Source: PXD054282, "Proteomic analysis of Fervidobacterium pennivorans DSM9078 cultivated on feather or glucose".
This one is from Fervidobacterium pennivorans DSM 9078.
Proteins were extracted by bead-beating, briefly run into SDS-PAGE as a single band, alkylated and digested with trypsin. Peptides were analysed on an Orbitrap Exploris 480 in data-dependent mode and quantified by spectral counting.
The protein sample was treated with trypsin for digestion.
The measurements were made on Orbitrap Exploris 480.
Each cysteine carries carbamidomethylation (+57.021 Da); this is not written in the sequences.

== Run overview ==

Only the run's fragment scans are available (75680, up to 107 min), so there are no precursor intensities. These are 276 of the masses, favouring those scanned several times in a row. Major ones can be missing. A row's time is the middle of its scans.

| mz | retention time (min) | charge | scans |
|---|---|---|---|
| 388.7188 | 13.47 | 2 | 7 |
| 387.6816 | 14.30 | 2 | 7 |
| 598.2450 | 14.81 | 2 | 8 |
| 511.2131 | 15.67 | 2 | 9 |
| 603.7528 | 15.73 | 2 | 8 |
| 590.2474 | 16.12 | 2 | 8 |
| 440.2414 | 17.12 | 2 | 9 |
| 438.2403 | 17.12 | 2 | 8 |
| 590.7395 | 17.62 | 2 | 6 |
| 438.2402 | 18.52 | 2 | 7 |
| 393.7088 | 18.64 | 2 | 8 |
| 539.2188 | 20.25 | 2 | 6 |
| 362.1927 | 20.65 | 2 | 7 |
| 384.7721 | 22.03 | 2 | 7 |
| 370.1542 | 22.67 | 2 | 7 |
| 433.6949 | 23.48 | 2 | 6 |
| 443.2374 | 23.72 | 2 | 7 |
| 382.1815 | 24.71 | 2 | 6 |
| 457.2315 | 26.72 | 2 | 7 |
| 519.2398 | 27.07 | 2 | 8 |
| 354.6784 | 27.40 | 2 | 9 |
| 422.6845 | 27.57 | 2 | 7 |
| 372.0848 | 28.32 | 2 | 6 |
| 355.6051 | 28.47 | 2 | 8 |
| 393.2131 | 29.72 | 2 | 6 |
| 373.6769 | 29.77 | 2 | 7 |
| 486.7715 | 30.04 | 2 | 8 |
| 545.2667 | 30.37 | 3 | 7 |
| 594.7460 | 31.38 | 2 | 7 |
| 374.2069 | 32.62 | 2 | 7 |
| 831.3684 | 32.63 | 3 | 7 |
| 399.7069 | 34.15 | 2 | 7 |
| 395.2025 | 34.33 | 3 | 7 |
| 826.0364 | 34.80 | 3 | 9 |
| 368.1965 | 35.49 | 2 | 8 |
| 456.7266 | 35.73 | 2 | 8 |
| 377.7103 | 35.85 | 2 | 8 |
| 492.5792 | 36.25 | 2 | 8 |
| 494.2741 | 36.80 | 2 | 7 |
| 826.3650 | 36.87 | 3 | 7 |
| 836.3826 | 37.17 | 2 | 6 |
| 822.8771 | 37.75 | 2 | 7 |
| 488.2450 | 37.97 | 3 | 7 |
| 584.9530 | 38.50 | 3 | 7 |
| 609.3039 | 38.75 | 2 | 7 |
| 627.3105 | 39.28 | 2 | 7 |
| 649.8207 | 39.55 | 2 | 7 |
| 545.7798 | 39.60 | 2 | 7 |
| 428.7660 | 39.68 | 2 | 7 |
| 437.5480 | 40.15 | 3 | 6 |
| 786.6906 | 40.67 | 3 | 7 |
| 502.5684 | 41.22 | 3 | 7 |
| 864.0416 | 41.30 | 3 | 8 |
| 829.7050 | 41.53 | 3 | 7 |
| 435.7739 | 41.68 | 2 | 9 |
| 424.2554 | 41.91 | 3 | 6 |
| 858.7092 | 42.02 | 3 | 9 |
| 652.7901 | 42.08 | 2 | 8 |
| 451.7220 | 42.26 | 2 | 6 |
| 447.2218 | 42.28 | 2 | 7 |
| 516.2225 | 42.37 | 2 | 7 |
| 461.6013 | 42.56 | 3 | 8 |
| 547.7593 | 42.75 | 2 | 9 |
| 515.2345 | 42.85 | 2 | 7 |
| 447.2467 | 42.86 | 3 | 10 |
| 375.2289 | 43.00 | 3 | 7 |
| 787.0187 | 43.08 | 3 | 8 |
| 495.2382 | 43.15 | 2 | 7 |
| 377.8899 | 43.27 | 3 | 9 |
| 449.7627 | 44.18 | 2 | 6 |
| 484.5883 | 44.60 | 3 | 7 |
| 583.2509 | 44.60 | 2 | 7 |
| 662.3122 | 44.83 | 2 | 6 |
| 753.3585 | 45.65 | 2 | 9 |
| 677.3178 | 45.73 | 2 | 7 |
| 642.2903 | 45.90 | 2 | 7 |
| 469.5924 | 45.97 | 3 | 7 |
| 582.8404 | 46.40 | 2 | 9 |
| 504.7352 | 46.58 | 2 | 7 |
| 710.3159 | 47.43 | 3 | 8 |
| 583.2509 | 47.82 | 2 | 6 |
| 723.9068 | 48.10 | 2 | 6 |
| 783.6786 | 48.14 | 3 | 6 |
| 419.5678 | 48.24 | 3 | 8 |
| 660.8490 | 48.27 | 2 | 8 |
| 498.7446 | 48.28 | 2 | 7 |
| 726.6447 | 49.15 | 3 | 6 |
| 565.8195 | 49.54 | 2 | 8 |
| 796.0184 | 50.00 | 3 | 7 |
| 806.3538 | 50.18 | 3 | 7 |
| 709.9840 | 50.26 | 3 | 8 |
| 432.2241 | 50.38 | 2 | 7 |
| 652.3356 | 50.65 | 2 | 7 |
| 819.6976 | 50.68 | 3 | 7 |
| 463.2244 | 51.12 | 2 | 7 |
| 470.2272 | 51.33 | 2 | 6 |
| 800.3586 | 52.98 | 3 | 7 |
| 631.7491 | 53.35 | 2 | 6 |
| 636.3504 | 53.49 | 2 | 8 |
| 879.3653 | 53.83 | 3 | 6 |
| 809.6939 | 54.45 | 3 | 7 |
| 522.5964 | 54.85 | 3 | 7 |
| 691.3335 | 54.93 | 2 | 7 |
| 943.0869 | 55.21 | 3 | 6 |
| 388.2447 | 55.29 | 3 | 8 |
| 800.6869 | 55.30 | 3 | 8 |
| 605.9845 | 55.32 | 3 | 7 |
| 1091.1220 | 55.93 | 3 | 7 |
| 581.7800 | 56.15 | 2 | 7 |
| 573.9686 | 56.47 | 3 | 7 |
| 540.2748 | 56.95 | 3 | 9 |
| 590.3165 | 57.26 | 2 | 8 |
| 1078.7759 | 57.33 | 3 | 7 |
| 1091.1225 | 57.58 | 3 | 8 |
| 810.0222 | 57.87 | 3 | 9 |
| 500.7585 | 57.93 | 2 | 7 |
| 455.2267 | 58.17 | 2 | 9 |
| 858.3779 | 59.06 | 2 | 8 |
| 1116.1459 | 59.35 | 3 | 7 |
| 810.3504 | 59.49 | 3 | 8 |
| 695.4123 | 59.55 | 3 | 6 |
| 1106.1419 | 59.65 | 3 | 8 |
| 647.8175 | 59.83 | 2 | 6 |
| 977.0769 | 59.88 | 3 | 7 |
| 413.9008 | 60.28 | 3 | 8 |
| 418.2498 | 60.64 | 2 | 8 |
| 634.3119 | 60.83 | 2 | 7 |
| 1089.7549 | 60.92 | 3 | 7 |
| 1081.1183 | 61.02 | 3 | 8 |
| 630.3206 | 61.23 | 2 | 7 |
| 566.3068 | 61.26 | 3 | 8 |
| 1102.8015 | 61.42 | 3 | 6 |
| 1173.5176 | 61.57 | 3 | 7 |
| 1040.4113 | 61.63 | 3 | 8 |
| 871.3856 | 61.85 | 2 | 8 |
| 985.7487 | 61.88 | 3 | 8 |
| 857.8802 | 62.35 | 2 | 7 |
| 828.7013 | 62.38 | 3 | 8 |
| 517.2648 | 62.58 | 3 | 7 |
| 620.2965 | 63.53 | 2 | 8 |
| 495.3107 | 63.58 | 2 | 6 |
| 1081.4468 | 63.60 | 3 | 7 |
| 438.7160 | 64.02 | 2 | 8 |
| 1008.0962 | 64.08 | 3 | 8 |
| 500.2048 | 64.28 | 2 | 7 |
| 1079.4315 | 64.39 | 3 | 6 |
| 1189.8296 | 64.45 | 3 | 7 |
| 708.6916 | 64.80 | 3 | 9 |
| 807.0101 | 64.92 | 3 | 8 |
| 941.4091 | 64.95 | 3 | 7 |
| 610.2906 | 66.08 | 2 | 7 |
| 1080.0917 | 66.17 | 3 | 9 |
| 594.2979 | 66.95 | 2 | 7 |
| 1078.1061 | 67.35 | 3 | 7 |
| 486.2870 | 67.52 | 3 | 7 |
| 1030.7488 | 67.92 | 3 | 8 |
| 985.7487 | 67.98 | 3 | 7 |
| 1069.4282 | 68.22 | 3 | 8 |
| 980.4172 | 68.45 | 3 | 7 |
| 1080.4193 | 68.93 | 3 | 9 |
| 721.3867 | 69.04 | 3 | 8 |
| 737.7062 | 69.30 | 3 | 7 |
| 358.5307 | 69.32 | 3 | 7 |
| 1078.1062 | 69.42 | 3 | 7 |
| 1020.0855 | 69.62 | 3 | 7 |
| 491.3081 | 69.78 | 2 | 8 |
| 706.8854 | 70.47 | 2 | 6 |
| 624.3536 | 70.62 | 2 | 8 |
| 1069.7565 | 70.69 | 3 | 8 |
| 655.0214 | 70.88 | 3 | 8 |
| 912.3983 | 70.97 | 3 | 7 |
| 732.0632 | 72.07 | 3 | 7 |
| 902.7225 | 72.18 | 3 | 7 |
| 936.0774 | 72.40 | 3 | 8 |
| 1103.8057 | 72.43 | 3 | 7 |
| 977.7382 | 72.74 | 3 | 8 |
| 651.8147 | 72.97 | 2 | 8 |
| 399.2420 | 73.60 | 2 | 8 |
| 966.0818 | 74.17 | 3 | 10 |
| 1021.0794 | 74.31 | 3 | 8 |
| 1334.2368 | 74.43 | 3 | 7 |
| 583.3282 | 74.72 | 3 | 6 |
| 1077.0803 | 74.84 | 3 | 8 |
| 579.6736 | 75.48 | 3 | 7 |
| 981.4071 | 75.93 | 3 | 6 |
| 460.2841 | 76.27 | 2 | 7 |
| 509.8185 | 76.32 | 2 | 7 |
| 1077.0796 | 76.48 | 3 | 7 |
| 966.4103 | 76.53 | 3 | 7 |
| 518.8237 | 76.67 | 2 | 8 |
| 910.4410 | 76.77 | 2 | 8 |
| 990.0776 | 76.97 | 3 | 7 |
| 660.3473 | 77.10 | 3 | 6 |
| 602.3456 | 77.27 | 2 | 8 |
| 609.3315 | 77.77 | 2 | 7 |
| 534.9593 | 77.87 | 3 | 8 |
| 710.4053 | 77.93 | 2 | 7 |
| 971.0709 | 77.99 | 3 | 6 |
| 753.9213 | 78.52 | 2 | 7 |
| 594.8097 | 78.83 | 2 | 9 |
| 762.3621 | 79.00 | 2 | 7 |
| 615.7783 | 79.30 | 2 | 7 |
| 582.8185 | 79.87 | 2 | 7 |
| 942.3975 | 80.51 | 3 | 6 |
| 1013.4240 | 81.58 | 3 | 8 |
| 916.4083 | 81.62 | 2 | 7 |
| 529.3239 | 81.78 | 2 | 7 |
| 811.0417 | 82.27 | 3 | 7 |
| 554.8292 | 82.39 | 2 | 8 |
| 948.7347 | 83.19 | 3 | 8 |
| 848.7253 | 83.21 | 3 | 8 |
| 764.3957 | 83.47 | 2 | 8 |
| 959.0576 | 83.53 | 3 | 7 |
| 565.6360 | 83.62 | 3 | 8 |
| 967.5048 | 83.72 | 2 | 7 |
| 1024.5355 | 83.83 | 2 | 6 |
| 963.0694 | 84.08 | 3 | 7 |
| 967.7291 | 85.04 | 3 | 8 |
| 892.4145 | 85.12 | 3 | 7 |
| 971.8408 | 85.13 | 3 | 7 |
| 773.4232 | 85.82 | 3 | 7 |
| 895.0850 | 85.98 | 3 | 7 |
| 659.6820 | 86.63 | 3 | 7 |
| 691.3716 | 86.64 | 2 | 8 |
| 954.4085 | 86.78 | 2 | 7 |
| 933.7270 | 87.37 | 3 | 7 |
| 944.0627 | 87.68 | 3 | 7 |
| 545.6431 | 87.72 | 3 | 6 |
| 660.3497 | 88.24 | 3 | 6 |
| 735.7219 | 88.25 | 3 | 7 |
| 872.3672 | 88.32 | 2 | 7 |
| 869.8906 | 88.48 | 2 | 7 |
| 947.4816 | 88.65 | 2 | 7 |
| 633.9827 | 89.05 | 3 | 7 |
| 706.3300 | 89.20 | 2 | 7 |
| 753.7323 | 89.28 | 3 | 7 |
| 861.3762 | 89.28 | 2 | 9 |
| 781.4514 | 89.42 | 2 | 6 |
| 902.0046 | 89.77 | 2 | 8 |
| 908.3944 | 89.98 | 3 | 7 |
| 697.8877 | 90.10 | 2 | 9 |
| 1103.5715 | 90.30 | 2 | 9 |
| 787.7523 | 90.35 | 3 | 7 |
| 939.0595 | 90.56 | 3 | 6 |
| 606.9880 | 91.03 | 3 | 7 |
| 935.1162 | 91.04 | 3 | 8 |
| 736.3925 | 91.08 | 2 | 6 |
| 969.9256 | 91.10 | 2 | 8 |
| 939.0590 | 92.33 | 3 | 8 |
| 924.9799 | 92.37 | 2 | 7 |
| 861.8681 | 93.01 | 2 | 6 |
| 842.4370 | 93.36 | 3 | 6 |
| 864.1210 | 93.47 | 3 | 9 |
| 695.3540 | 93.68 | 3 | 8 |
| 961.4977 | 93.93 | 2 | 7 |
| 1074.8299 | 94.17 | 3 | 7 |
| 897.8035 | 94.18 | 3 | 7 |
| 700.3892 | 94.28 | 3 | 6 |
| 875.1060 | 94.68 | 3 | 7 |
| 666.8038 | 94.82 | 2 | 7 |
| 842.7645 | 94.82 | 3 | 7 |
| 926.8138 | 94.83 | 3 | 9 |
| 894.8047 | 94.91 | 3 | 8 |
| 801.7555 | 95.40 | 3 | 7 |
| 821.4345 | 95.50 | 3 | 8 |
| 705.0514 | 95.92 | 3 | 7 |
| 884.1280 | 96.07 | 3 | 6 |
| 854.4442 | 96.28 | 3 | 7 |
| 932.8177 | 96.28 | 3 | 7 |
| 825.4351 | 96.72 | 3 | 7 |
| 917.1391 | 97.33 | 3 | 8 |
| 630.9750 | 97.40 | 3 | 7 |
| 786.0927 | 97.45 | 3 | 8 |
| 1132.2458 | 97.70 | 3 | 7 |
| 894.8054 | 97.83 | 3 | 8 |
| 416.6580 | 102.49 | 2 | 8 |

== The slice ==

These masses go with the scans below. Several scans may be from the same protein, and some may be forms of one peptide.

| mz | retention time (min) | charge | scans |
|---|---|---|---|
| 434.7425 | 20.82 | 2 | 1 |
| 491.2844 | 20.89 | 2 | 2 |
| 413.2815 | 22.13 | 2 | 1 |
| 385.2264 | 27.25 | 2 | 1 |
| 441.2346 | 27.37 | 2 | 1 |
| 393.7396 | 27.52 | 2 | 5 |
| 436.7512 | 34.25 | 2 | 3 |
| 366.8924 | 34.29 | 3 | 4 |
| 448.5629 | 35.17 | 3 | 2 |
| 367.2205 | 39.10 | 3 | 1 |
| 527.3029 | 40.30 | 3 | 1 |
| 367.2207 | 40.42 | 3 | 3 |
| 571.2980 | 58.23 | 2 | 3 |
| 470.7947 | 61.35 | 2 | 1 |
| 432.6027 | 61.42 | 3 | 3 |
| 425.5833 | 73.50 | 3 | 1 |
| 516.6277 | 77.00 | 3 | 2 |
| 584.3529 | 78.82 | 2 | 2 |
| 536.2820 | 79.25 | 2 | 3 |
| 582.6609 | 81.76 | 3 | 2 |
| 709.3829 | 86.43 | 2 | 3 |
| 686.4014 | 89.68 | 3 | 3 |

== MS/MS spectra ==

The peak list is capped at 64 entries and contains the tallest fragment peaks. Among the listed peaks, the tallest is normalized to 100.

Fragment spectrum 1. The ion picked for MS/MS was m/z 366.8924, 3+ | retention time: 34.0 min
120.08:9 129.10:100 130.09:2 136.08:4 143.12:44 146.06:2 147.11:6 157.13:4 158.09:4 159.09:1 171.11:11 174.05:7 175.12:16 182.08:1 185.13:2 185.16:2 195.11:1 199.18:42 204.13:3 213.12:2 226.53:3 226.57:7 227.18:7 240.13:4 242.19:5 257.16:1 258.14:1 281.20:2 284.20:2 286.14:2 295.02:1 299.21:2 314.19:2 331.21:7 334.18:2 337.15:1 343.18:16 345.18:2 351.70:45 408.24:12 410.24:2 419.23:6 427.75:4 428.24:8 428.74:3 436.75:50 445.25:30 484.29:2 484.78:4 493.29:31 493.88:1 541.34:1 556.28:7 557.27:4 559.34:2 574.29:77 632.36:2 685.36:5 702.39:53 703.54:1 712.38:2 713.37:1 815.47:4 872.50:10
Suggested sequence: ILGLKENGVR (confidence 0.99)
From: ABC-type transport system, periplasmic component/surface lipoprotein (Ferpe_0004, H9U9H4)
Annotated peaks:
574.29 y5
702.39 y6
436.75 y8++
351.70 y6++
143.12 internal LG-CO
199.18 a2
493.29 y9++
445.25 y4
175.12 y1
343.18 y6-NH3++
408.24 y7++
171.11 internal LG
872.50 y8
428.24 y8-NH3++
556.28 y5-H2O
331.21 y3
227.18 b2
242.19 internal LK
685.36 y6-NH3
557.27 y5-NH3
158.09 y1-NH3
484.78 y9-NH3++
427.75 y8-H2O++
815.47 y7
240.13 internal KE-H2O
284.20 b3
484.29 y9-H2O++
299.21 internal GLK
314.19 y3-NH3
257.16 y2-NH3
258.14 internal KE

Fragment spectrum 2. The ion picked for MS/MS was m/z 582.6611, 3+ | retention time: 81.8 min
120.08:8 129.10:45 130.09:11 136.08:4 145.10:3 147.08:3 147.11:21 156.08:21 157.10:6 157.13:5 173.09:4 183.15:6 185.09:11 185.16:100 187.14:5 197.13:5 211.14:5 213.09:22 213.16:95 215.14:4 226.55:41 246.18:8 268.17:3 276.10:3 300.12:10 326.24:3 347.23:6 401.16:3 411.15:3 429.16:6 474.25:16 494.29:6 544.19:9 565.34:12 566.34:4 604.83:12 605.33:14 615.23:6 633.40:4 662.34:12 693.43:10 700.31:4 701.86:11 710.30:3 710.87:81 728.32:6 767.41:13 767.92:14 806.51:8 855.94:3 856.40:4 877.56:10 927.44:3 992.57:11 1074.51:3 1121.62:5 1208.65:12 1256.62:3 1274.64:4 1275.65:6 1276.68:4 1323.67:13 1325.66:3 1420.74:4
Suggested sequence: IVIPDSEDALKAFTVK (confidence 0.99)
From: ABC-type transport system, periplasmic component/surface lipoprotein (Ferpe_0004, H9U9H4)
Annotated peaks:
185.16 a2
213.16 b2
710.87 y13++
129.10 y1-H2O
213.09 internal PD
147.11 y1
474.25 y13+++
767.92 y14++ iso1
605.33 y11++ iso1
767.41 y14++
1323.67 y12
604.83 y11++
1208.65 y11
565.34 y5
662.34 y12++
992.57 y9
130.09 y1-NH3
185.09 internal PD-CO
701.86 y13-H2O++
693.43 y6
877.56 y8
300.12 internal PDS
544.19 internal PDSED
806.51 y7
120.08 Imm-F
246.18 y2
615.23 internal PDSEDA
494.29 y4
183.15 internal IP-CO
347.23 y3
429.16 internal PDSE
1121.62 y10
211.14 internal IP
1420.74 y13
326.24 b3

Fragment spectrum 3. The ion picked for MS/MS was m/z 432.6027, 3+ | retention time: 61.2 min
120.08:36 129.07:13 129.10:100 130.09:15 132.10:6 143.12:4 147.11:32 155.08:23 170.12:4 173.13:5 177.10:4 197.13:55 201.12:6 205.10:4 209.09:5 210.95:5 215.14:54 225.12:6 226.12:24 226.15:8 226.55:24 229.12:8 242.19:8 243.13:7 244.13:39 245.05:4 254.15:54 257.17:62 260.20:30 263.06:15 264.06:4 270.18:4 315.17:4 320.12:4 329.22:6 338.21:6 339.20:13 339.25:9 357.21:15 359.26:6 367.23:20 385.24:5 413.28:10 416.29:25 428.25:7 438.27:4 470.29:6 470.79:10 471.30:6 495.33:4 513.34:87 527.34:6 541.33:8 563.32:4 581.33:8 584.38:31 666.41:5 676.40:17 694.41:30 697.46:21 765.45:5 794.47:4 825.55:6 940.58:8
Suggested sequence: EIIDKLAPGVLK (confidence 0.99)
From: ABC-type transport system, periplasmic component/surface lipoprotein (Ferpe_0004, H9U9H4)
Annotated peaks:
129.10 y1-H2O
513.34 y5
257.17 y5++
254.15 internal PGV
215.14 a2
244.13 internal DK
147.11 y1
584.38 y6
694.41 b6-H2O
260.20 y2
416.29 y4
226.12 internal APG
155.08 internal PG
697.46 y7
367.23 internal PGVL
130.09 y1-NH3
357.21 internal IDK
470.79 y9++
413.28 y8++
581.33 b5-H2O
242.19 y2-H2O
229.12 internal ID
940.58 y9
243.13 b2
428.25 internal DKLA
201.12 internal ID-CO
225.12 b2-H2O
527.34 y10++
338.21 b3-H2O
359.26 y3
470.29 internal IIDK
765.45 b7-H2O
270.18 internal GVL

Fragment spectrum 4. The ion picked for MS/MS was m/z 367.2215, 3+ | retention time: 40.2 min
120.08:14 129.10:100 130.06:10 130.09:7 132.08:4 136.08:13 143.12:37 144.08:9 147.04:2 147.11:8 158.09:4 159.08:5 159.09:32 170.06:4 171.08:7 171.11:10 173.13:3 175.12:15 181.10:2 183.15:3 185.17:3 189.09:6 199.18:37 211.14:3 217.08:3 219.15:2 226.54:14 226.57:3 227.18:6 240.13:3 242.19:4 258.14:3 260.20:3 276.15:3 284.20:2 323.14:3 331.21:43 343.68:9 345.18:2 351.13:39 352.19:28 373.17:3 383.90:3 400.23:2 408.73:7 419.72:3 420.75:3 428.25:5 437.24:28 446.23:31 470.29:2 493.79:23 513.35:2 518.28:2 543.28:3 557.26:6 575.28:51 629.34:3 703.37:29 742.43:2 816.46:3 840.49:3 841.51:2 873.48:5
Against scan 1, the neutral mass is about 0.99 Da heavier. Shared peaks include that scan's b2, b3, y1 and y3. Shifted by that mass, divided by the ion's charge: scan 1's y4 to 446.23, y5 to 575.28, y6 to 703.37, y6++ to 352.19, y7 to 816.46.
Suggested sequence: ILGLKEN[Deamidated]GVR (confidence 0.99)
From: ABC-type transport system, periplasmic component/surface lipoprotein (Ferpe_0004, H9U9H4)
Annotated peaks:
575.28 y5
331.21 y3
199.18 a2
143.12 internal LG-CO
446.23 y4
703.37 y6
352.19 y6++
437.24 y8++
493.79 y9++
175.12 y1
171.11 internal LG
343.68 y6-NH3++
408.73 y7++
227.18 b2
557.26 y5-H2O
873.48 y8
242.19 internal LK
158.09 y1-NH3
240.13 internal KE-H2O
816.46 y7
373.17 internal KEN[Deamidated]
258.14 internal KE
284.20 b3

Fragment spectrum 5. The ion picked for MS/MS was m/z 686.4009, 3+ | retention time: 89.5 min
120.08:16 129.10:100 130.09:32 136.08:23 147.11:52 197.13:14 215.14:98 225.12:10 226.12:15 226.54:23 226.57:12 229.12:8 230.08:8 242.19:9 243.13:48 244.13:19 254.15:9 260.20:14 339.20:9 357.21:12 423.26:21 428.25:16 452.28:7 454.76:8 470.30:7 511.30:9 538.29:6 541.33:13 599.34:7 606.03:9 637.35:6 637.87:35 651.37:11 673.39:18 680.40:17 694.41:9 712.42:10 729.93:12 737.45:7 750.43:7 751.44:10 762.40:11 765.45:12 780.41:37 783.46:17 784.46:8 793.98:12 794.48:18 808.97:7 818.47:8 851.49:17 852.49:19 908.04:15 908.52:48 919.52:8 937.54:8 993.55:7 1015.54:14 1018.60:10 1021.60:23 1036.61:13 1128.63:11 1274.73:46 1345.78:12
Compared with scan 3, this peptide measures about 761.39 Da heavier. Recurring here: scan 3's b2, y1 and y2. Shifted by that mass, divided by the ion's charge: that scan's y5 to 1274.73 (y11 here), y5++ to 637.87 (y11++ here), y6 to 1345.78 (y12 here), y8++ to 793.98 (y14++ here), y9++ to 851.49 (y15++ here).
Suggested sequence: EIIDKLAPGVLKELDYLK (confidence 0.99)
From: ABC-type transport system, periplasmic component/surface lipoprotein (Ferpe_0004, H9U9H4)
Annotated peaks:
129.10 y1-H2O
215.14 a2
147.11 y1
908.52 y7
243.13 b2
1274.73 y11
780.41 y6
637.87 y11++
130.09 y1-NH3
1021.60 y8
136.08 Imm-Y
423.26 y3
244.13 internal DK
673.39 y12++
794.48 y14++ iso1
680.40 prec-H2O+++
783.46 b7
851.49 y15++
428.25 internal DKLA
908.04 y16++
226.12 internal APG
260.20 y2
1036.61 b10
1345.78 y12
729.93 y13++
765.45 b7-H2O
357.21 internal IDK
793.98 y14++
762.40 y6-H2O
651.37 y5
1018.60 b10-H2O
225.12 b2-H2O
712.42 b6
242.19 y2-H2O
694.41 b6-H2O
254.15 internal PGV
339.20 internal LAPG
511.30 y8++
229.12 internal ID
937.54 b9
919.52 b9-H2O
454.76 y7++
470.30 internal IIDK
808.97 b15-H2O++
599.34 b5
538.29 y4

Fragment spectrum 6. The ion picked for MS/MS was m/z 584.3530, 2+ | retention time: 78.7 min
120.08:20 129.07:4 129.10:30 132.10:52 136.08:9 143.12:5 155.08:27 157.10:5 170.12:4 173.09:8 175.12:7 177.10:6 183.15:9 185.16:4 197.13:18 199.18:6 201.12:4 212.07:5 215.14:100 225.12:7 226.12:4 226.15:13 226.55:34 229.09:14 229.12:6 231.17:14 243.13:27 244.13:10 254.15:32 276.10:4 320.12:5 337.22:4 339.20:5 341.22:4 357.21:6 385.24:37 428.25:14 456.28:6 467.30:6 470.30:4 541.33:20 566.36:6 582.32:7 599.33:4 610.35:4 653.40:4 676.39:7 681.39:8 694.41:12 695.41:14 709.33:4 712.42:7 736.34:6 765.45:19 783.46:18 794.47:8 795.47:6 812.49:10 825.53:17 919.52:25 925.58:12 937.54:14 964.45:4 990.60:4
Against scan 3, the neutral mass is about 128.09 Da lighter. The peaks in common include scan 3's b2. Moved by the same mass: that scan's y2 to 132.10 (y1 here), y3 to 231.17 (y2 here), y5 to 385.24 (y4 here), y6 to 456.28 (y5 here), y9 to 812.49 (y8 here).
Suggested sequence: EIIDKLAPGVL (confidence 0.99)
From: ABC-type transport system, periplasmic component/surface lipoprotein (Ferpe_0004, H9U9H4)
Annotated peaks:
215.14 a2
132.10 y1
385.24 y4
254.15 internal PGV
129.10 internal GV-CO
243.13 b2
155.08 internal PG
919.52 b9-H2O
765.45 b7-H2O
783.46 b7
428.25 internal DKLA
937.54 b9
231.17 y2
925.58 y9
694.41 b6-H2O
812.49 y8
794.47 y8-H2O
712.42 b6
225.12 b2-H2O
456.28 y5
795.47 y8-NH3
229.12 internal ID
357.21 internal IDK
339.20 internal LAPG
157.10 internal GV
599.33 b5
201.12 internal ID-CO
226.12 internal APG
470.30 internal IIDK

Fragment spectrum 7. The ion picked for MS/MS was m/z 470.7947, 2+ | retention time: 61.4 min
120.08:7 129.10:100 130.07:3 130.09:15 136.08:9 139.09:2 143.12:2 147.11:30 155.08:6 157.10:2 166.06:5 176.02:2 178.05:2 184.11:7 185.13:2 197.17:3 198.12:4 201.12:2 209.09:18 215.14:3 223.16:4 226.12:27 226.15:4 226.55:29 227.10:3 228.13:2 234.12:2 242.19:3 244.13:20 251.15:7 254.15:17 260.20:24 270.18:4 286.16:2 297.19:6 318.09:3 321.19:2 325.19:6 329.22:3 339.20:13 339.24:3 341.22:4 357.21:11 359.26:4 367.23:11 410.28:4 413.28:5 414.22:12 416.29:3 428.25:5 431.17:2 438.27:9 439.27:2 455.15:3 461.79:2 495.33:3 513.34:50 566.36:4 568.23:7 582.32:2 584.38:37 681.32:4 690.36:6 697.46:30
Compared with scan 3, the neutral mass is about 355.21 Da lighter. The peaks in common include that scan's y1, y2, y3, y4, y5, y6, y7 and y8++.
Suggested sequence: DKLAPGVLK (confidence 0.99)
From: ABC-type transport system, periplasmic component/surface lipoprotein (Ferpe_0004, H9U9H4)
Annotated peaks:
129.10 y1-H2O
513.34 y5
584.38 y6
697.46 y7
147.11 y1
226.12 b2-H2O
260.20 y2
244.13 b2
254.15 b5-H2O++
130.09 y1-NH3
357.21 b3
367.23 internal PGVL
155.08 internal PG
325.19 internal APGV
413.28 y8++
428.25 b4
270.18 internal GVL
410.28 internal KLAP
359.26 y3
227.10 b2-NH3
242.19 y2-H2O
329.22 a3
416.29 y4
185.13 internal LA
582.32 b6
461.79 prec-H2O++
157.10 internal GV

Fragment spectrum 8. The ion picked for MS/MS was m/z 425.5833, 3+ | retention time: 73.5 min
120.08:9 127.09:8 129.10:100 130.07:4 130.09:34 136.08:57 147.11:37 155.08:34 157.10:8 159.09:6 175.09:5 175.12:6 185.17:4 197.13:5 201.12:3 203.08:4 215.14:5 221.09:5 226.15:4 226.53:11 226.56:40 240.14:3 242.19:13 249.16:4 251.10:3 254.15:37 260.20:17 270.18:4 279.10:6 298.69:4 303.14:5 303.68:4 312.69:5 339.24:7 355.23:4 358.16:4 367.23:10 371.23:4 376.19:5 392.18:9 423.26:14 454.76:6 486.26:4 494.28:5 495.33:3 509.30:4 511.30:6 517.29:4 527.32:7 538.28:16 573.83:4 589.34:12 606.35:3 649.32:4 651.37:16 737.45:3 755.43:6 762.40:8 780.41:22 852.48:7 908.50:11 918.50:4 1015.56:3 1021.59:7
Against scan 5, the neutral mass is about 782.45 Da lighter. Shared peaks include scan 5's y3, y4, y5, y6, y7, y7++, y8 and y8++. Shifted by that mass: that scan's b9 to 155.08 (b2 here), b10 to 254.15 (b3 here).
Suggested sequence: PGVLKELDYLK (confidence 0.99)
From: ABC-type transport system, periplasmic component/surface lipoprotein (Ferpe_0004, H9U9H4)
Annotated peaks:
129.10 y1-H2O
136.08 Imm-Y
254.15 b3
147.11 y1
155.08 b2
130.09 y1-NH3
780.41 y6
260.20 y2
538.28 y4
651.37 y5
423.26 y3
242.19 y2-H2O
589.34 y10++
908.50 y7
367.23 b4
392.18 internal LDY
127.09 a2
157.10 internal GV
762.40 y6-H2O
852.48 b8
339.24 a4
1021.59 y8
454.76 y7++
279.10 internal DY
511.30 y8++
312.69 b6++
270.18 internal GVL
486.26 internal KELD
226.15 a3
358.16 internal ELD
371.23 internal LKE
303.68 b6-H2O++
495.33 b5
737.45 b7
251.10 internal DY-CO

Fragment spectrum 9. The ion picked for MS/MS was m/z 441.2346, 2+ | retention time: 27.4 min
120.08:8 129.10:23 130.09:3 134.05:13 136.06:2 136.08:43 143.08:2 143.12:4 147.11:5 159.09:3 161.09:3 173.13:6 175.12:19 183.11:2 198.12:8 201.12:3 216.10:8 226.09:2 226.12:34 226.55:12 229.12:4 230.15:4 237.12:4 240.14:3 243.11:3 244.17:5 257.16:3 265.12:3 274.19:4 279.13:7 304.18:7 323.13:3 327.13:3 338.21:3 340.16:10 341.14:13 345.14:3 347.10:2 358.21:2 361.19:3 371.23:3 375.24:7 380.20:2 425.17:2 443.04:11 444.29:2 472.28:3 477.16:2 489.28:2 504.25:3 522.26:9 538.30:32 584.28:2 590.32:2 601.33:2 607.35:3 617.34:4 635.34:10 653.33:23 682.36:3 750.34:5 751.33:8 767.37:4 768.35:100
Suggested sequence: INDYTVR picked at isotope +1 (confidence 0.85); something unlisted (confidence 0.15)
From: ABC-type dipeptide transport system, periplasmic component (Ferpe_1837, H9UEE5)
Annotated peaks:
136.08 Imm-Y
538.30 y4
653.33 y5
175.12 y1
375.24 y3
750.34 y6-NH3
274.19 y2
767.37 y6
257.16 y2-NH3
358.21 y3-NH3

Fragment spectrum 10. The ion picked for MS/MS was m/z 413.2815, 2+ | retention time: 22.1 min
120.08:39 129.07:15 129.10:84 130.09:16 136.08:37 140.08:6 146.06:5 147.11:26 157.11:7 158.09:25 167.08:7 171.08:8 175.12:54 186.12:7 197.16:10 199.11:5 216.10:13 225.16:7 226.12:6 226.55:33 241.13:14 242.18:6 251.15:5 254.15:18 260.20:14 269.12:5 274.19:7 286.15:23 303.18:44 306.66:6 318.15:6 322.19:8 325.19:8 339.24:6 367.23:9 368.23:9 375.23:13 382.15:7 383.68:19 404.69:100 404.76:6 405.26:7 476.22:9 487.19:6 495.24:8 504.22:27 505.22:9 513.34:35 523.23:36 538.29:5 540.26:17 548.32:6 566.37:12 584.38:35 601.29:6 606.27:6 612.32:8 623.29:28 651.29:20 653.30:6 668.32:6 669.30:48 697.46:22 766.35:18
Relative to scan 7, this peptide measures about 115.03 Da lighter. Shared peaks include that scan's y1, y2, y5, y6 and y7. Moved by the same mass: that scan's b3 to 242.18 (b2 here).
Suggested sequence: KLAPGVLK (confidence 0.98)
From: ABC-type transport system, periplasmic component/surface lipoprotein (Ferpe_0004, H9U9H4)
Annotated peaks:
129.10 y1-H2O
584.38 y6
513.34 y5
147.11 y1
697.46 y7
130.09 y1-NH3
260.20 y2
566.37 b6
225.16 b2-NH3
405.26 prec-NH3++ iso1
404.76 prec-NH3++
242.18 b2

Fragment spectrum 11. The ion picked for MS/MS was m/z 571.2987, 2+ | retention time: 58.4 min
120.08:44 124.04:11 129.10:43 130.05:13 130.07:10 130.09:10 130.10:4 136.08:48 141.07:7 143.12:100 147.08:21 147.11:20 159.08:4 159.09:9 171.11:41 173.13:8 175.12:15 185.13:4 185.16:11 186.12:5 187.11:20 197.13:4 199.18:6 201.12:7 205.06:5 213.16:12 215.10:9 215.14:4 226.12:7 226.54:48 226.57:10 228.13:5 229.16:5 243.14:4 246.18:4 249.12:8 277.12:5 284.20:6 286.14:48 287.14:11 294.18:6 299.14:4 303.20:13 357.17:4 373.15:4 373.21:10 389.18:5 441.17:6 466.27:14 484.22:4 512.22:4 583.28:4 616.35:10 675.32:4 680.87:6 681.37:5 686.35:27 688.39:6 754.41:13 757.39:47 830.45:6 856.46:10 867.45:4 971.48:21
Suggested sequence: GIDVAGYYGVK (confidence 0.99)
From: ABC-type transport system, periplasmic component/surface lipoprotein (Ferpe_0004, H9U9H4)
Annotated peaks:
143.12 a2
136.08 Imm-Y
286.14 b3
757.39 y7
129.10 y1-H2O
171.11 b2
686.35 y6
971.48 y9
187.11 internal DV-CO
147.11 y1
466.27 y4
303.20 y3
130.09 y1-NH3
856.46 y8
215.10 internal DV
228.13 internal VAG
229.16 y2-NH3
246.18 y2

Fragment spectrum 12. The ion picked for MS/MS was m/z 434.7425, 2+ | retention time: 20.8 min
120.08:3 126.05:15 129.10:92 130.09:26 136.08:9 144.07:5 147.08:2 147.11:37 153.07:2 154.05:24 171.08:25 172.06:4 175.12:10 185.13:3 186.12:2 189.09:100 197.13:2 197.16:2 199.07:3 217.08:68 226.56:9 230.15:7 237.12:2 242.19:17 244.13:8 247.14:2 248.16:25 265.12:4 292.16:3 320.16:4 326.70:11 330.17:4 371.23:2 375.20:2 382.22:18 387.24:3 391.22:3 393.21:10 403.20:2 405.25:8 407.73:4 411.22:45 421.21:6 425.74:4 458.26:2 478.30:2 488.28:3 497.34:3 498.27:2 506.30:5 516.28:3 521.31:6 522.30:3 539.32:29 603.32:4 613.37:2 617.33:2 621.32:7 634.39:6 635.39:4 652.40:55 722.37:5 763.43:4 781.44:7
Suggested sequence: SELKYTK (confidence 0.99)
From: ABC-type transport system, periplasmic component/surface lipoprotein (Ferpe_0004, H9U9H4)
Annotated peaks:
189.09 a2
129.10 y1-H2O
217.08 b2
652.40 y5
411.22 y3
147.11 y1
539.32 y4
130.09 y1-NH3
248.16 y2
382.22 y6-H2O++
242.19 internal LK
326.70 y5++
393.21 y3-H2O
136.08 Imm-Y
405.25 internal LKY
230.15 y2-H2O
621.32 b5
781.44 y6
521.31 y4-H2O
634.39 y5-H2O
506.30 internal LKYT
722.37 b6
603.32 b5-H2O
265.12 internal YT
425.74 prec-H2O++
330.17 b3
292.16 internal KY
391.22 y6++
199.07 b2-H2O
237.12 internal YT-CO
458.26 b4

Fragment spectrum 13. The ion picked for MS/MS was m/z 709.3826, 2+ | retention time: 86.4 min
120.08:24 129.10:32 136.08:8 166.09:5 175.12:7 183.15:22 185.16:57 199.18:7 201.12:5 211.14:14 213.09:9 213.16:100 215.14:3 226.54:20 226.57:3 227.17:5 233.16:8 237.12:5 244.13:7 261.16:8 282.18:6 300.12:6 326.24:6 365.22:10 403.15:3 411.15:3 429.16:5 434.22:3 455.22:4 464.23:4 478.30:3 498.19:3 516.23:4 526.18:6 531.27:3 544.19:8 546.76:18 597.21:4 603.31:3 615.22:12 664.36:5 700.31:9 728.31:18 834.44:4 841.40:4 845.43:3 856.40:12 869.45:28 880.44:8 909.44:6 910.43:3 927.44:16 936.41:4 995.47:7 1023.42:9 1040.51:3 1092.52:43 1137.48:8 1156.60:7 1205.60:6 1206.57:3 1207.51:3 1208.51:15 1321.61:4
Against scan 2, the neutral mass is about 328.21 Da lighter. Recurring here: that scan's b2 and b3. Moved by the same mass: that scan's y4 to 166.09 (y1 here), y5 to 237.12 (y2 here), y6 to 365.22 (y3 here), y7 to 478.30 (y4 here), y9 to 664.36 (y6 here).
Suggested sequence: IVIPDSEDALKAF (confidence 0.99)
From: ABC-type transport system, periplasmic component/surface lipoprotein (Ferpe_0004, H9U9H4)
Annotated peaks:
213.16 b2
185.16 a2
1092.52 y10
120.08 Imm-F
183.15 internal IP-CO
546.76 y10++
211.14 internal IP
615.22 internal PDSEDA
365.22 y3
213.09 internal PD
544.19 internal PDSED
880.44 y8
995.47 y9
1205.60 y11
300.12 internal PDS
326.24 b3
664.36 y6
429.16 internal PDSE
166.09 y1
237.12 y2
478.30 y4
603.31 y11++
403.15 internal SEDA

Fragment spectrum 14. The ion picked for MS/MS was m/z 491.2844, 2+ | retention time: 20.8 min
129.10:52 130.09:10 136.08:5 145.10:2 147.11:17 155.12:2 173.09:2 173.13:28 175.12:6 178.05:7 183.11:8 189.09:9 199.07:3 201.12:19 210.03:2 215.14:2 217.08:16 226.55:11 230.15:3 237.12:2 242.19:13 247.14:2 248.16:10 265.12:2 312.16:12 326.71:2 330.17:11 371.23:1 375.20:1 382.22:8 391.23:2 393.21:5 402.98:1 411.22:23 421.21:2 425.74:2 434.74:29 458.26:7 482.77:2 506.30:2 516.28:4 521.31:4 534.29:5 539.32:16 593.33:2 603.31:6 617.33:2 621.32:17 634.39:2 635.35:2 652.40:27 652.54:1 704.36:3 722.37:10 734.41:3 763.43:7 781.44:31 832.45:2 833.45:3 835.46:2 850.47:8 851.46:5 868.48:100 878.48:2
Compared with scan 12, the neutral mass is about 113.08 Da heavier. Recurring here: scan 12's y1, y2, y3, y4, y5, y5++, y6 and y6++. Moved by the same mass: scan 12's b2 to 330.17 (b3 here), b5 to 734.41 (b6 here), b6 to 835.46 (b7 here).
Suggested sequence: ISELKYTK (confidence 0.99)
From: ABC-type transport system, periplasmic component/surface lipoprotein (Ferpe_0004, H9U9H4)
Annotated peaks:
868.48 y7
129.10 y1-H2O
781.44 y6
434.74 y7++
173.13 a2
652.40 y5
411.22 y3
201.12 b2
147.11 y1
539.32 y4
217.08 internal SE
242.19 internal LK
312.16 b3-H2O
330.17 b3
130.09 y1-NH3
248.16 y2
189.09 internal SE-CO
382.22 y6-H2O++
850.47 y7-H2O
183.11 b2-H2O
763.43 y6-H2O
458.26 internal SELK
136.08 Imm-Y
393.21 y3-H2O
534.29 internal ELKY
851.46 y7-NH3
521.31 y4-H2O
734.41 b6
230.15 y2-H2O
199.07 internal SE-H2O
425.74 y7-H2O++
326.71 y5++
634.39 y5-H2O
265.12 internal YT
835.46 b7
482.77 prec-NH3++
391.23 y6++
237.12 internal YT-CO
506.30 internal LKYT
371.23 internal ELK

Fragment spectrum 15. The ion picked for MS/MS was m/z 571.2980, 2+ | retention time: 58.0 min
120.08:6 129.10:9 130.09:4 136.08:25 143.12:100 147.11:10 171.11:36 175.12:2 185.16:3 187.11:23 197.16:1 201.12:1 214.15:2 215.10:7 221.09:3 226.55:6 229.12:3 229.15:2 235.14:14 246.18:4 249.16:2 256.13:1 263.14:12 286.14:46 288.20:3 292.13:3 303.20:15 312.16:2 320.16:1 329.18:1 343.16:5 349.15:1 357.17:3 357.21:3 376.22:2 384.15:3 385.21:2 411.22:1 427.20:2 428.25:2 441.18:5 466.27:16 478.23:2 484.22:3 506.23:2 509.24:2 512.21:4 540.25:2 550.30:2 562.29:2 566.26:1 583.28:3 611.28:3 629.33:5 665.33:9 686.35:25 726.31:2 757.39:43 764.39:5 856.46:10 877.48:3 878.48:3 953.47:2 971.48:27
Same precursor as scan 11 and at about the same time. Recurring here: scan 11's y1, y2, y3, y4, y6, y7, y8 and y9.
Suggested sequence: GIDVAGYYGVK (confidence 0.99)
From: ABC-type transport system, periplasmic component/surface lipoprotein (Ferpe_0004, H9U9H4)
Annotated peaks:
143.12 a2
286.14 b3
757.39 y7
171.11 b2
971.48 y9
686.35 y6
136.08 Imm-Y
187.11 internal DV-CO
466.27 y4
303.20 y3
856.46 y8
147.11 y1
129.10 y1-H2O
215.10 internal DV
343.16 internal DVAG
441.18 internal GYYG
629.33 y5
246.18 y2
130.09 y1-NH3
229.12 internal ID
357.21 a4
292.13 internal AGY
384.15 internal GYY
221.09 internal GY
385.21 b4
953.47 y9-H2O
229.15 y2-NH3
562.29 prec-H2O++
320.16 internal YGV
201.12 internal ID-CO

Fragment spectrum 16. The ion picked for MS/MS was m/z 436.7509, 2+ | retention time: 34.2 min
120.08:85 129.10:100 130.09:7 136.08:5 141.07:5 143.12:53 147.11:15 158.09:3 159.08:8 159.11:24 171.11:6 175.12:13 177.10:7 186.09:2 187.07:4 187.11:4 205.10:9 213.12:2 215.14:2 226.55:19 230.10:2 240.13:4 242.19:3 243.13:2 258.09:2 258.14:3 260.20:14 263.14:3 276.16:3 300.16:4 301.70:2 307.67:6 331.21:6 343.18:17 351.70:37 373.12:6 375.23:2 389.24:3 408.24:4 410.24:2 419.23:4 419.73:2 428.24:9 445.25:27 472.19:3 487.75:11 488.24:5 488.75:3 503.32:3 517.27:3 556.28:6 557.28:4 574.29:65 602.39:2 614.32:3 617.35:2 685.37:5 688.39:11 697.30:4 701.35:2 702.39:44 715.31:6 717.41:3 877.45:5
Relative to scan 1, this peptide measures about 226.17 Da lighter. Shared peaks include that scan's y1, y3, y4, y5, y6, y6++ and y7++.
Suggested sequence: GLKENGVR (confidence 0.99)
From: ABC-type transport system, periplasmic component/surface lipoprotein (Ferpe_0004, H9U9H4)
Annotated peaks:
574.29 y5
143.12 a2
702.39 y6
351.70 y6++
445.25 y4
343.18 y6-NH3++
175.12 y1
428.24 prec-NH3++
171.11 b2
556.28 y5-H2O
331.21 y3
685.37 y6-NH3
240.13 internal KE-H2O
408.24 y7++
258.14 internal KE
242.19 internal LK
158.09 y1-NH3
410.24 b4-H2O

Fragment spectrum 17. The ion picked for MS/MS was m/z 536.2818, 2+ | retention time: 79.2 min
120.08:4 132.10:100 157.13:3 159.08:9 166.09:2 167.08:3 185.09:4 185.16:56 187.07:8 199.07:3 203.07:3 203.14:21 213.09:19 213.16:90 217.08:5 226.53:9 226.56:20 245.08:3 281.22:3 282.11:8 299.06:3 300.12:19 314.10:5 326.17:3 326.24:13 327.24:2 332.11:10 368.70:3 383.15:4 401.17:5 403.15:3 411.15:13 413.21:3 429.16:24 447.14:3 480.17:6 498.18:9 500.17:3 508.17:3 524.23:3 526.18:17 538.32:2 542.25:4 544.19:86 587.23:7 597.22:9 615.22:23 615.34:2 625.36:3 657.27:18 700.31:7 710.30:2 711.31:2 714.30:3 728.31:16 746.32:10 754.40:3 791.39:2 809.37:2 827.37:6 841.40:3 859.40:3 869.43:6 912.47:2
Compared with scan 13, the neutral mass is about 346.20 Da lighter. The peaks in common include that scan's b2 and b3. Shifted by that mass: scan 13's y4 to 132.10 (y1 here), y10 to 746.32 (y7 here), y11 to 859.40 (y8 here).
Suggested sequence: IVIPDSEDAL (confidence 0.99)
From: ABC-type transport system, periplasmic component/surface lipoprotein (Ferpe_0004, H9U9H4)
Annotated peaks:
132.10 y1
213.16 b2
544.19 internal PDSED
185.16 a2
429.16 internal PDSE
615.22 internal PDSEDA
203.14 y2
300.12 internal PDS
213.09 internal PD
728.31 y7-H2O
326.24 b3
332.11 internal DSE
746.32 y7
159.08 internal DA-CO
282.11 internal PDS-H2O
187.07 internal DA
869.43 b8
314.10 internal DSE-H2O
217.08 internal SE
185.09 internal PD-CO
245.08 internal ED
625.36 b6
403.15 internal SEDA
199.07 internal SE-H2O
859.40 y8
754.40 b7
841.40 y8-H2O
203.07 internal DS
326.17 internal IPD
413.21 internal IPDS
447.14 internal DSED

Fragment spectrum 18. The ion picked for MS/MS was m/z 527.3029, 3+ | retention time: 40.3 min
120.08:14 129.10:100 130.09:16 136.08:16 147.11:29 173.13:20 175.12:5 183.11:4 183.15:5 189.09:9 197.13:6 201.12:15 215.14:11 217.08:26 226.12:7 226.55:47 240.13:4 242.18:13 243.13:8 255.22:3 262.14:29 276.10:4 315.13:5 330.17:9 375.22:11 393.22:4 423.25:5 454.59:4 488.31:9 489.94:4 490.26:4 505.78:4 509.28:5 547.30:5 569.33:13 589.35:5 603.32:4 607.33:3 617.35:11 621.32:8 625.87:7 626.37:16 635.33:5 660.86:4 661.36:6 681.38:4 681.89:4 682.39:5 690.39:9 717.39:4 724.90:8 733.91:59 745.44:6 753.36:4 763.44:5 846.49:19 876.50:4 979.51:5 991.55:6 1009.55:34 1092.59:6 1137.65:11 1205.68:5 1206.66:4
Relative to scan 14, the neutral mass is about 598.33 Da heavier. Recurring here: scan 14's b2, b3 and y1. Shifted by that mass, divided by the ion's charge: that scan's y2 to 846.49 (y7 here), y3 to 1009.55 (y8 here), y4 to 1137.65 (y9 here), y5++ to 625.87 (y10++ here), y6++ to 690.39 (y11++ here).
Suggested sequence: ISELKYTKEIIDK (confidence 0.99)
From: ABC-type transport system, periplasmic component/surface lipoprotein (Ferpe_0004, H9U9H4)
Annotated peaks:
129.10 y1-H2O
733.91 y12++
1009.55 y8
147.11 y1
262.14 y2
217.08 internal SE
173.13 a2
846.49 y7
130.09 y1-NH3
136.08 Imm-Y
201.12 b2
242.18 internal LK
569.33 y9++
617.35 y5
375.22 y3
215.14 internal EL-CO
1137.65 y9
189.09 internal SE-CO
330.17 b3
690.39 y11++
488.31 y4
243.13 internal EL
724.90 y12-H2O++
625.87 y10++
745.44 y6
1092.59 b9
991.55 y8-H2O
682.39 y11-NH3++ iso1
1205.68 b10
681.89 y11-NH3++
717.39 b12++
183.11 b2-H2O
393.22 internal KYT

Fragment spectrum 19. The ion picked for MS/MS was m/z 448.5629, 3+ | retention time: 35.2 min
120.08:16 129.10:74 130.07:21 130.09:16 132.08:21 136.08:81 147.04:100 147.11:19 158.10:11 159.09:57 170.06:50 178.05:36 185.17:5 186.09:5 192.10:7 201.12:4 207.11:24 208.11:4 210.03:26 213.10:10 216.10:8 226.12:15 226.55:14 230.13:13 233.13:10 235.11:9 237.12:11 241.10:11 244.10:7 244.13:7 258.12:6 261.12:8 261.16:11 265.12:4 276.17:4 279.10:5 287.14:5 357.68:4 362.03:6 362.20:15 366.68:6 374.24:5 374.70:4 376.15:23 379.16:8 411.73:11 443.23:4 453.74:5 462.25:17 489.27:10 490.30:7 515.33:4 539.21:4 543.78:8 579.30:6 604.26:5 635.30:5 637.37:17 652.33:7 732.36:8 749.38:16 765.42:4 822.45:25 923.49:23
Suggested sequence: WAYTGQFKGGTK (confidence 0.99)
From: ABC-type transport system, periplasmic component/surface lipoprotein (Ferpe_0004, H9U9H4)
Annotated peaks:
136.08 Imm-Y
129.10 y1-H2O
159.09 Imm-W
822.45 y8
923.49 y9
147.11 y1
462.25 y9++
637.37 y6
120.08 Imm-F
130.09 y1-NH3
362.20 y4
230.13 a2
411.73 y8++
543.78 y10++
490.30 y5
258.12 b2
579.30 y11++
287.14 internal TGQ
453.74 y9-NH3++
765.42 y7
374.70 y7-NH3++

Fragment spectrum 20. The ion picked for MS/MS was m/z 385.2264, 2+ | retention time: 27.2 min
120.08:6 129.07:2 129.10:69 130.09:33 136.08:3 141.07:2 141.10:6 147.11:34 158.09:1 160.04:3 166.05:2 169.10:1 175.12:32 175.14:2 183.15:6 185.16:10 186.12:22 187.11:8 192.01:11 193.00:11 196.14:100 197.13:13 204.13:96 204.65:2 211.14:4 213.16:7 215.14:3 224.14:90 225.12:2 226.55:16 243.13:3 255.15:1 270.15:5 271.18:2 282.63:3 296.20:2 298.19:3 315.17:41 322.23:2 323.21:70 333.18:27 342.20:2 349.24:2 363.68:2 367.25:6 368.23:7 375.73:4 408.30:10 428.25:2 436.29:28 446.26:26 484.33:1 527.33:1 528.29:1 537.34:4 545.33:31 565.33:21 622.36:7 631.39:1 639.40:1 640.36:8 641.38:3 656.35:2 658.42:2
Suggested sequence: [Gln->pyro-Glu]-QLVIEGK (confidence 0.99)
From: ABC-type transport system, periplasmic component/surface lipoprotein (Ferpe_0004, H9U9H4)
Annotated peaks:
204.13 y2
129.10 y1-H2O
315.17 y3-H2O
147.11 y1
130.09 y1-NH3
545.33 y5
333.18 y3
446.26 y4
186.12 y2-H2O
197.13 a2
187.11 y2-NH3
296.20 a3
658.42 y6
225.12 b2
428.25 y4-H2O
342.20 internal VIE

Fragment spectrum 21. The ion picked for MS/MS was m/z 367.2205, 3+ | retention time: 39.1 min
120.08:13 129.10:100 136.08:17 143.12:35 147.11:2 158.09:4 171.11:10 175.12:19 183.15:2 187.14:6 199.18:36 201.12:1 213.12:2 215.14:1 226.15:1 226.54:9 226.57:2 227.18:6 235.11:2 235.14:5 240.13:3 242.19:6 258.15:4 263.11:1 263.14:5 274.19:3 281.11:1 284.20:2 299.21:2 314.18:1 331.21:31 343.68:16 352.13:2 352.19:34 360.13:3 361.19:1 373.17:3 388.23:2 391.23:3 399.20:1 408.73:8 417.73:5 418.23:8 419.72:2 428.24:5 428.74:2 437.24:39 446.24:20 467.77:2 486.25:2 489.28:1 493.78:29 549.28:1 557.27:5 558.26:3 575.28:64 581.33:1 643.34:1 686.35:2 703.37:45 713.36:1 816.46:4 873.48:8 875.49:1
Same precursor as scan 4. The peaks in common include that scan's y5, y6, y6++, y7, y7++, y8, y8++ and y9++.
Suggested sequence: ILGLKEN[Deamidated]GVR (confidence 0.99)
From: ABC-type transport system, periplasmic component/surface lipoprotein (Ferpe_0004, H9U9H4)
Annotated peaks:
575.28 y5
703.37 y6
437.24 y8++
199.18 a2
143.12 internal LG-CO
352.19 y6++
331.21 y3
493.78 y9++
446.24 y4
175.12 y1
343.68 y6-NH3++
171.11 internal LG
873.48 y8
408.73 y7++
227.18 b2
242.19 internal LK
557.27 y5-H2O
428.24 y8-H2O++
816.46 y7
158.09 y1-NH3
258.15 internal KE
240.13 internal KE-H2O
274.19 y2
373.17 internal KEN[Deamidated]
686.35 y6-NH3
486.25 internal LKEN[Deamidated]
299.21 internal GLK
284.20 b3
314.18 y3-NH3

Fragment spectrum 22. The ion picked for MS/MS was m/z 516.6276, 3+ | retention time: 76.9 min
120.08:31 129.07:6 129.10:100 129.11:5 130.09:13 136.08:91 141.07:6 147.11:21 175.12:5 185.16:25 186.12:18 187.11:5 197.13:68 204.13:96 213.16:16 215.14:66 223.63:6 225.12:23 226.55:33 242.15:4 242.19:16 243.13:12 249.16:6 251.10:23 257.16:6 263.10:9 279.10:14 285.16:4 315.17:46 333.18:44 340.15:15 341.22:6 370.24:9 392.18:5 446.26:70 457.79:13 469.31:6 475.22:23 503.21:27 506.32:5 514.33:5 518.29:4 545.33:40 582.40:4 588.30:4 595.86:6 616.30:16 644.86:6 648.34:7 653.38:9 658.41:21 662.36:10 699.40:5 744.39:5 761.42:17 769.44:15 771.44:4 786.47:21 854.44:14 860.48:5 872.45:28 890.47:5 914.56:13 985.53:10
Relative to scan 20, the neutral mass is about 778.42 Da heavier. Shared peaks include that scan's y1, y2, y3, y4, y5 and y6.
Suggested sequence: ELDYLKQLVIEGK (confidence 0.99)
From: ABC-type transport system, periplasmic component/surface lipoprotein (Ferpe_0004, H9U9H4)
Annotated peaks:
129.10 y1-H2O
204.13 y2
136.08 Imm-Y
446.26 y4
215.14 a2
315.17 y3-H2O
333.18 y3
545.33 y5
872.45 b7-H2O
503.21 b4-H2O
185.16 internal LV-CO
225.12 b2-H2O
251.10 internal DY-CO
786.47 y7
658.41 y6
147.11 y1
186.12 y2-H2O
242.19 internal LK
213.16 internal LV
616.30 b5-H2O
340.15 b3-H2O
769.44 y7-NH3
279.10 internal DY
914.56 y8
130.09 y1-NH3
457.79 y8++
243.13 b2
985.53 b8-H2O
370.24 internal LKQ
653.38 y11++
644.86 y11-NH3++
223.63 y4++
595.86 y10++
469.31 internal KQLV
257.16 internal KQ
341.22 internal QLV
744.39 b6-H2O
187.11 y2-NH3
890.47 b7
514.33 y9++
392.18 internal LDY
242.15 internal QL

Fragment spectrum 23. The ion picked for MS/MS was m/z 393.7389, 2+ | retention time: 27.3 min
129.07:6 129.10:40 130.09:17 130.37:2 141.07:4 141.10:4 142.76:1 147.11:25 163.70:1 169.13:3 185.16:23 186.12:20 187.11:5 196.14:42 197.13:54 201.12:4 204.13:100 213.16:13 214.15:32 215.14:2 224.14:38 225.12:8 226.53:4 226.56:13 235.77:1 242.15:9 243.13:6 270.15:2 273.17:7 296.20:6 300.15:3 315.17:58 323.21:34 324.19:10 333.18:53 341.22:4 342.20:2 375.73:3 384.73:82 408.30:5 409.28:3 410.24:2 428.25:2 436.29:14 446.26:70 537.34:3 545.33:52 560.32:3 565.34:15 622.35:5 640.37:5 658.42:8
Relative to scan 20, this peptide measures about 17.02 Da heavier. Recurring here: that scan's y1, y2, y3, y4, y5 and y6. Shifted by that mass: that scan's b2 to 242.15.
Suggested sequence: QLVIEGK (confidence 0.99)
From: ABC-type transport system, periplasmic component/surface lipoprotein (Ferpe_0004, H9U9H4)
Annotated peaks:
204.13 y2
384.73 prec-H2O++
446.26 y4
315.17 y3-H2O
333.18 y3
545.33 y5
129.10 y1-H2O
224.14 b2-H2O
323.21 b3-H2O
214.15 a2
147.11 y1
185.16 internal LV-CO
186.12 y2-H2O
130.09 y1-NH3
565.34 b5-H2O
436.29 b4-H2O
213.16 internal LV
324.19 b3-NH3
242.15 b2
658.42 y6
273.17 y5++
243.13 internal IE
187.11 y2-NH3
640.37 b6
622.35 b6-H2O
341.22 b3
300.15 internal IEG
342.20 internal VIE
215.14 internal IE-CO
428.25 y4-H2O

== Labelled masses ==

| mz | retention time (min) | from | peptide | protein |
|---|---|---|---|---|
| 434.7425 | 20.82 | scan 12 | SELKYTK | ABC-type transport system, periplasmic component/surface lipoprotein (H9U9H4) |
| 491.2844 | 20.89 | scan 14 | ISELKYTK | ABC-type transport system, periplasmic component/surface lipoprotein (H9U9H4) |
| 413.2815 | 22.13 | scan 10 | KLAPGVLK | ABC-type transport system, periplasmic component/surface lipoprotein (H9U9H4) |
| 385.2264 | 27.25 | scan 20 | [Gln->pyro-Glu]-QLVIEGK | ABC-type transport system, periplasmic component/surface lipoprotein (H9U9H4) |
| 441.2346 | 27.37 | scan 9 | INDYTVR picked at isotope +1 | ABC-type dipeptide transport system, periplasmic component (H9UEE5) |
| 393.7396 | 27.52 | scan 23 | QLVIEGK | ABC-type transport system, periplasmic component/surface lipoprotein (H9U9H4) |
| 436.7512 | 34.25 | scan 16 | GLKENGVR | ABC-type transport system, periplasmic component/surface lipoprotein (H9U9H4) |
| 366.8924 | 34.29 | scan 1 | ILGLKENGVR | ABC-type transport system, periplasmic component/surface lipoprotein (H9U9H4) |
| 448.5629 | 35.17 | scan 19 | WAYTGQFKGGTK | ABC-type transport system, periplasmic component/surface lipoprotein (H9U9H4) |
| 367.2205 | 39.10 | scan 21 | ILGLKEN[Deamidated]GVR | ABC-type transport system, periplasmic component/surface lipoprotein (H9U9H4) |
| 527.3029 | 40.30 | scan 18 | ISELKYTKEIIDK | ABC-type transport system, periplasmic component/surface lipoprotein (H9U9H4) |
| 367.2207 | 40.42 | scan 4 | ILGLKEN[Deamidated]GVR | ABC-type transport system, periplasmic component/surface lipoprotein (H9U9H4) |
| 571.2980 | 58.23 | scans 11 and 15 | GIDVAGYYGVK | ABC-type transport system, periplasmic component/surface lipoprotein (H9U9H4) |
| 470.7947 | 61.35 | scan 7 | DKLAPGVLK | ABC-type transport system, periplasmic component/surface lipoprotein (H9U9H4) |
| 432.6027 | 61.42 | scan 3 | EIIDKLAPGVLK | ABC-type transport system, periplasmic component/surface lipoprotein (H9U9H4) |
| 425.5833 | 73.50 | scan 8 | PGVLKELDYLK | ABC-type transport system, periplasmic component/surface lipoprotein (H9U9H4) |
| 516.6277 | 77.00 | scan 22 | ELDYLKQLVIEGK | ABC-type transport system, periplasmic component/surface lipoprotein (H9U9H4) |
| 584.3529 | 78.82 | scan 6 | EIIDKLAPGVL | ABC-type transport system, periplasmic component/surface lipoprotein (H9U9H4) |
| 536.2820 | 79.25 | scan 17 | IVIPDSEDAL | ABC-type transport system, periplasmic component/surface lipoprotein (H9U9H4) |
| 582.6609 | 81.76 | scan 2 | IVIPDSEDALKAFTVK | ABC-type transport system, periplasmic component/surface lipoprotein (H9U9H4) |
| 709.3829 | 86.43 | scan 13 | IVIPDSEDALKAF | ABC-type transport system, periplasmic component/surface lipoprotein (H9U9H4) |
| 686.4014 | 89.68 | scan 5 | EIIDKLAPGVLKELDYLK | ABC-type transport system, periplasmic component/surface lipoprotein (H9U9H4) |

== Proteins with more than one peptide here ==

- Scans 1, 2, 3, 4, 5, 6, 7, 8, 10, 11, 12, 13, 14, 15, 16, 17, 18, 19, 20, 21, 22 and 23: 18 peptides of ABC-type transport system, periplasmic component/surface lipoprotein (Ferpe_0004, H9U9H4). These scans cover residues 279-360 of its 366 residues.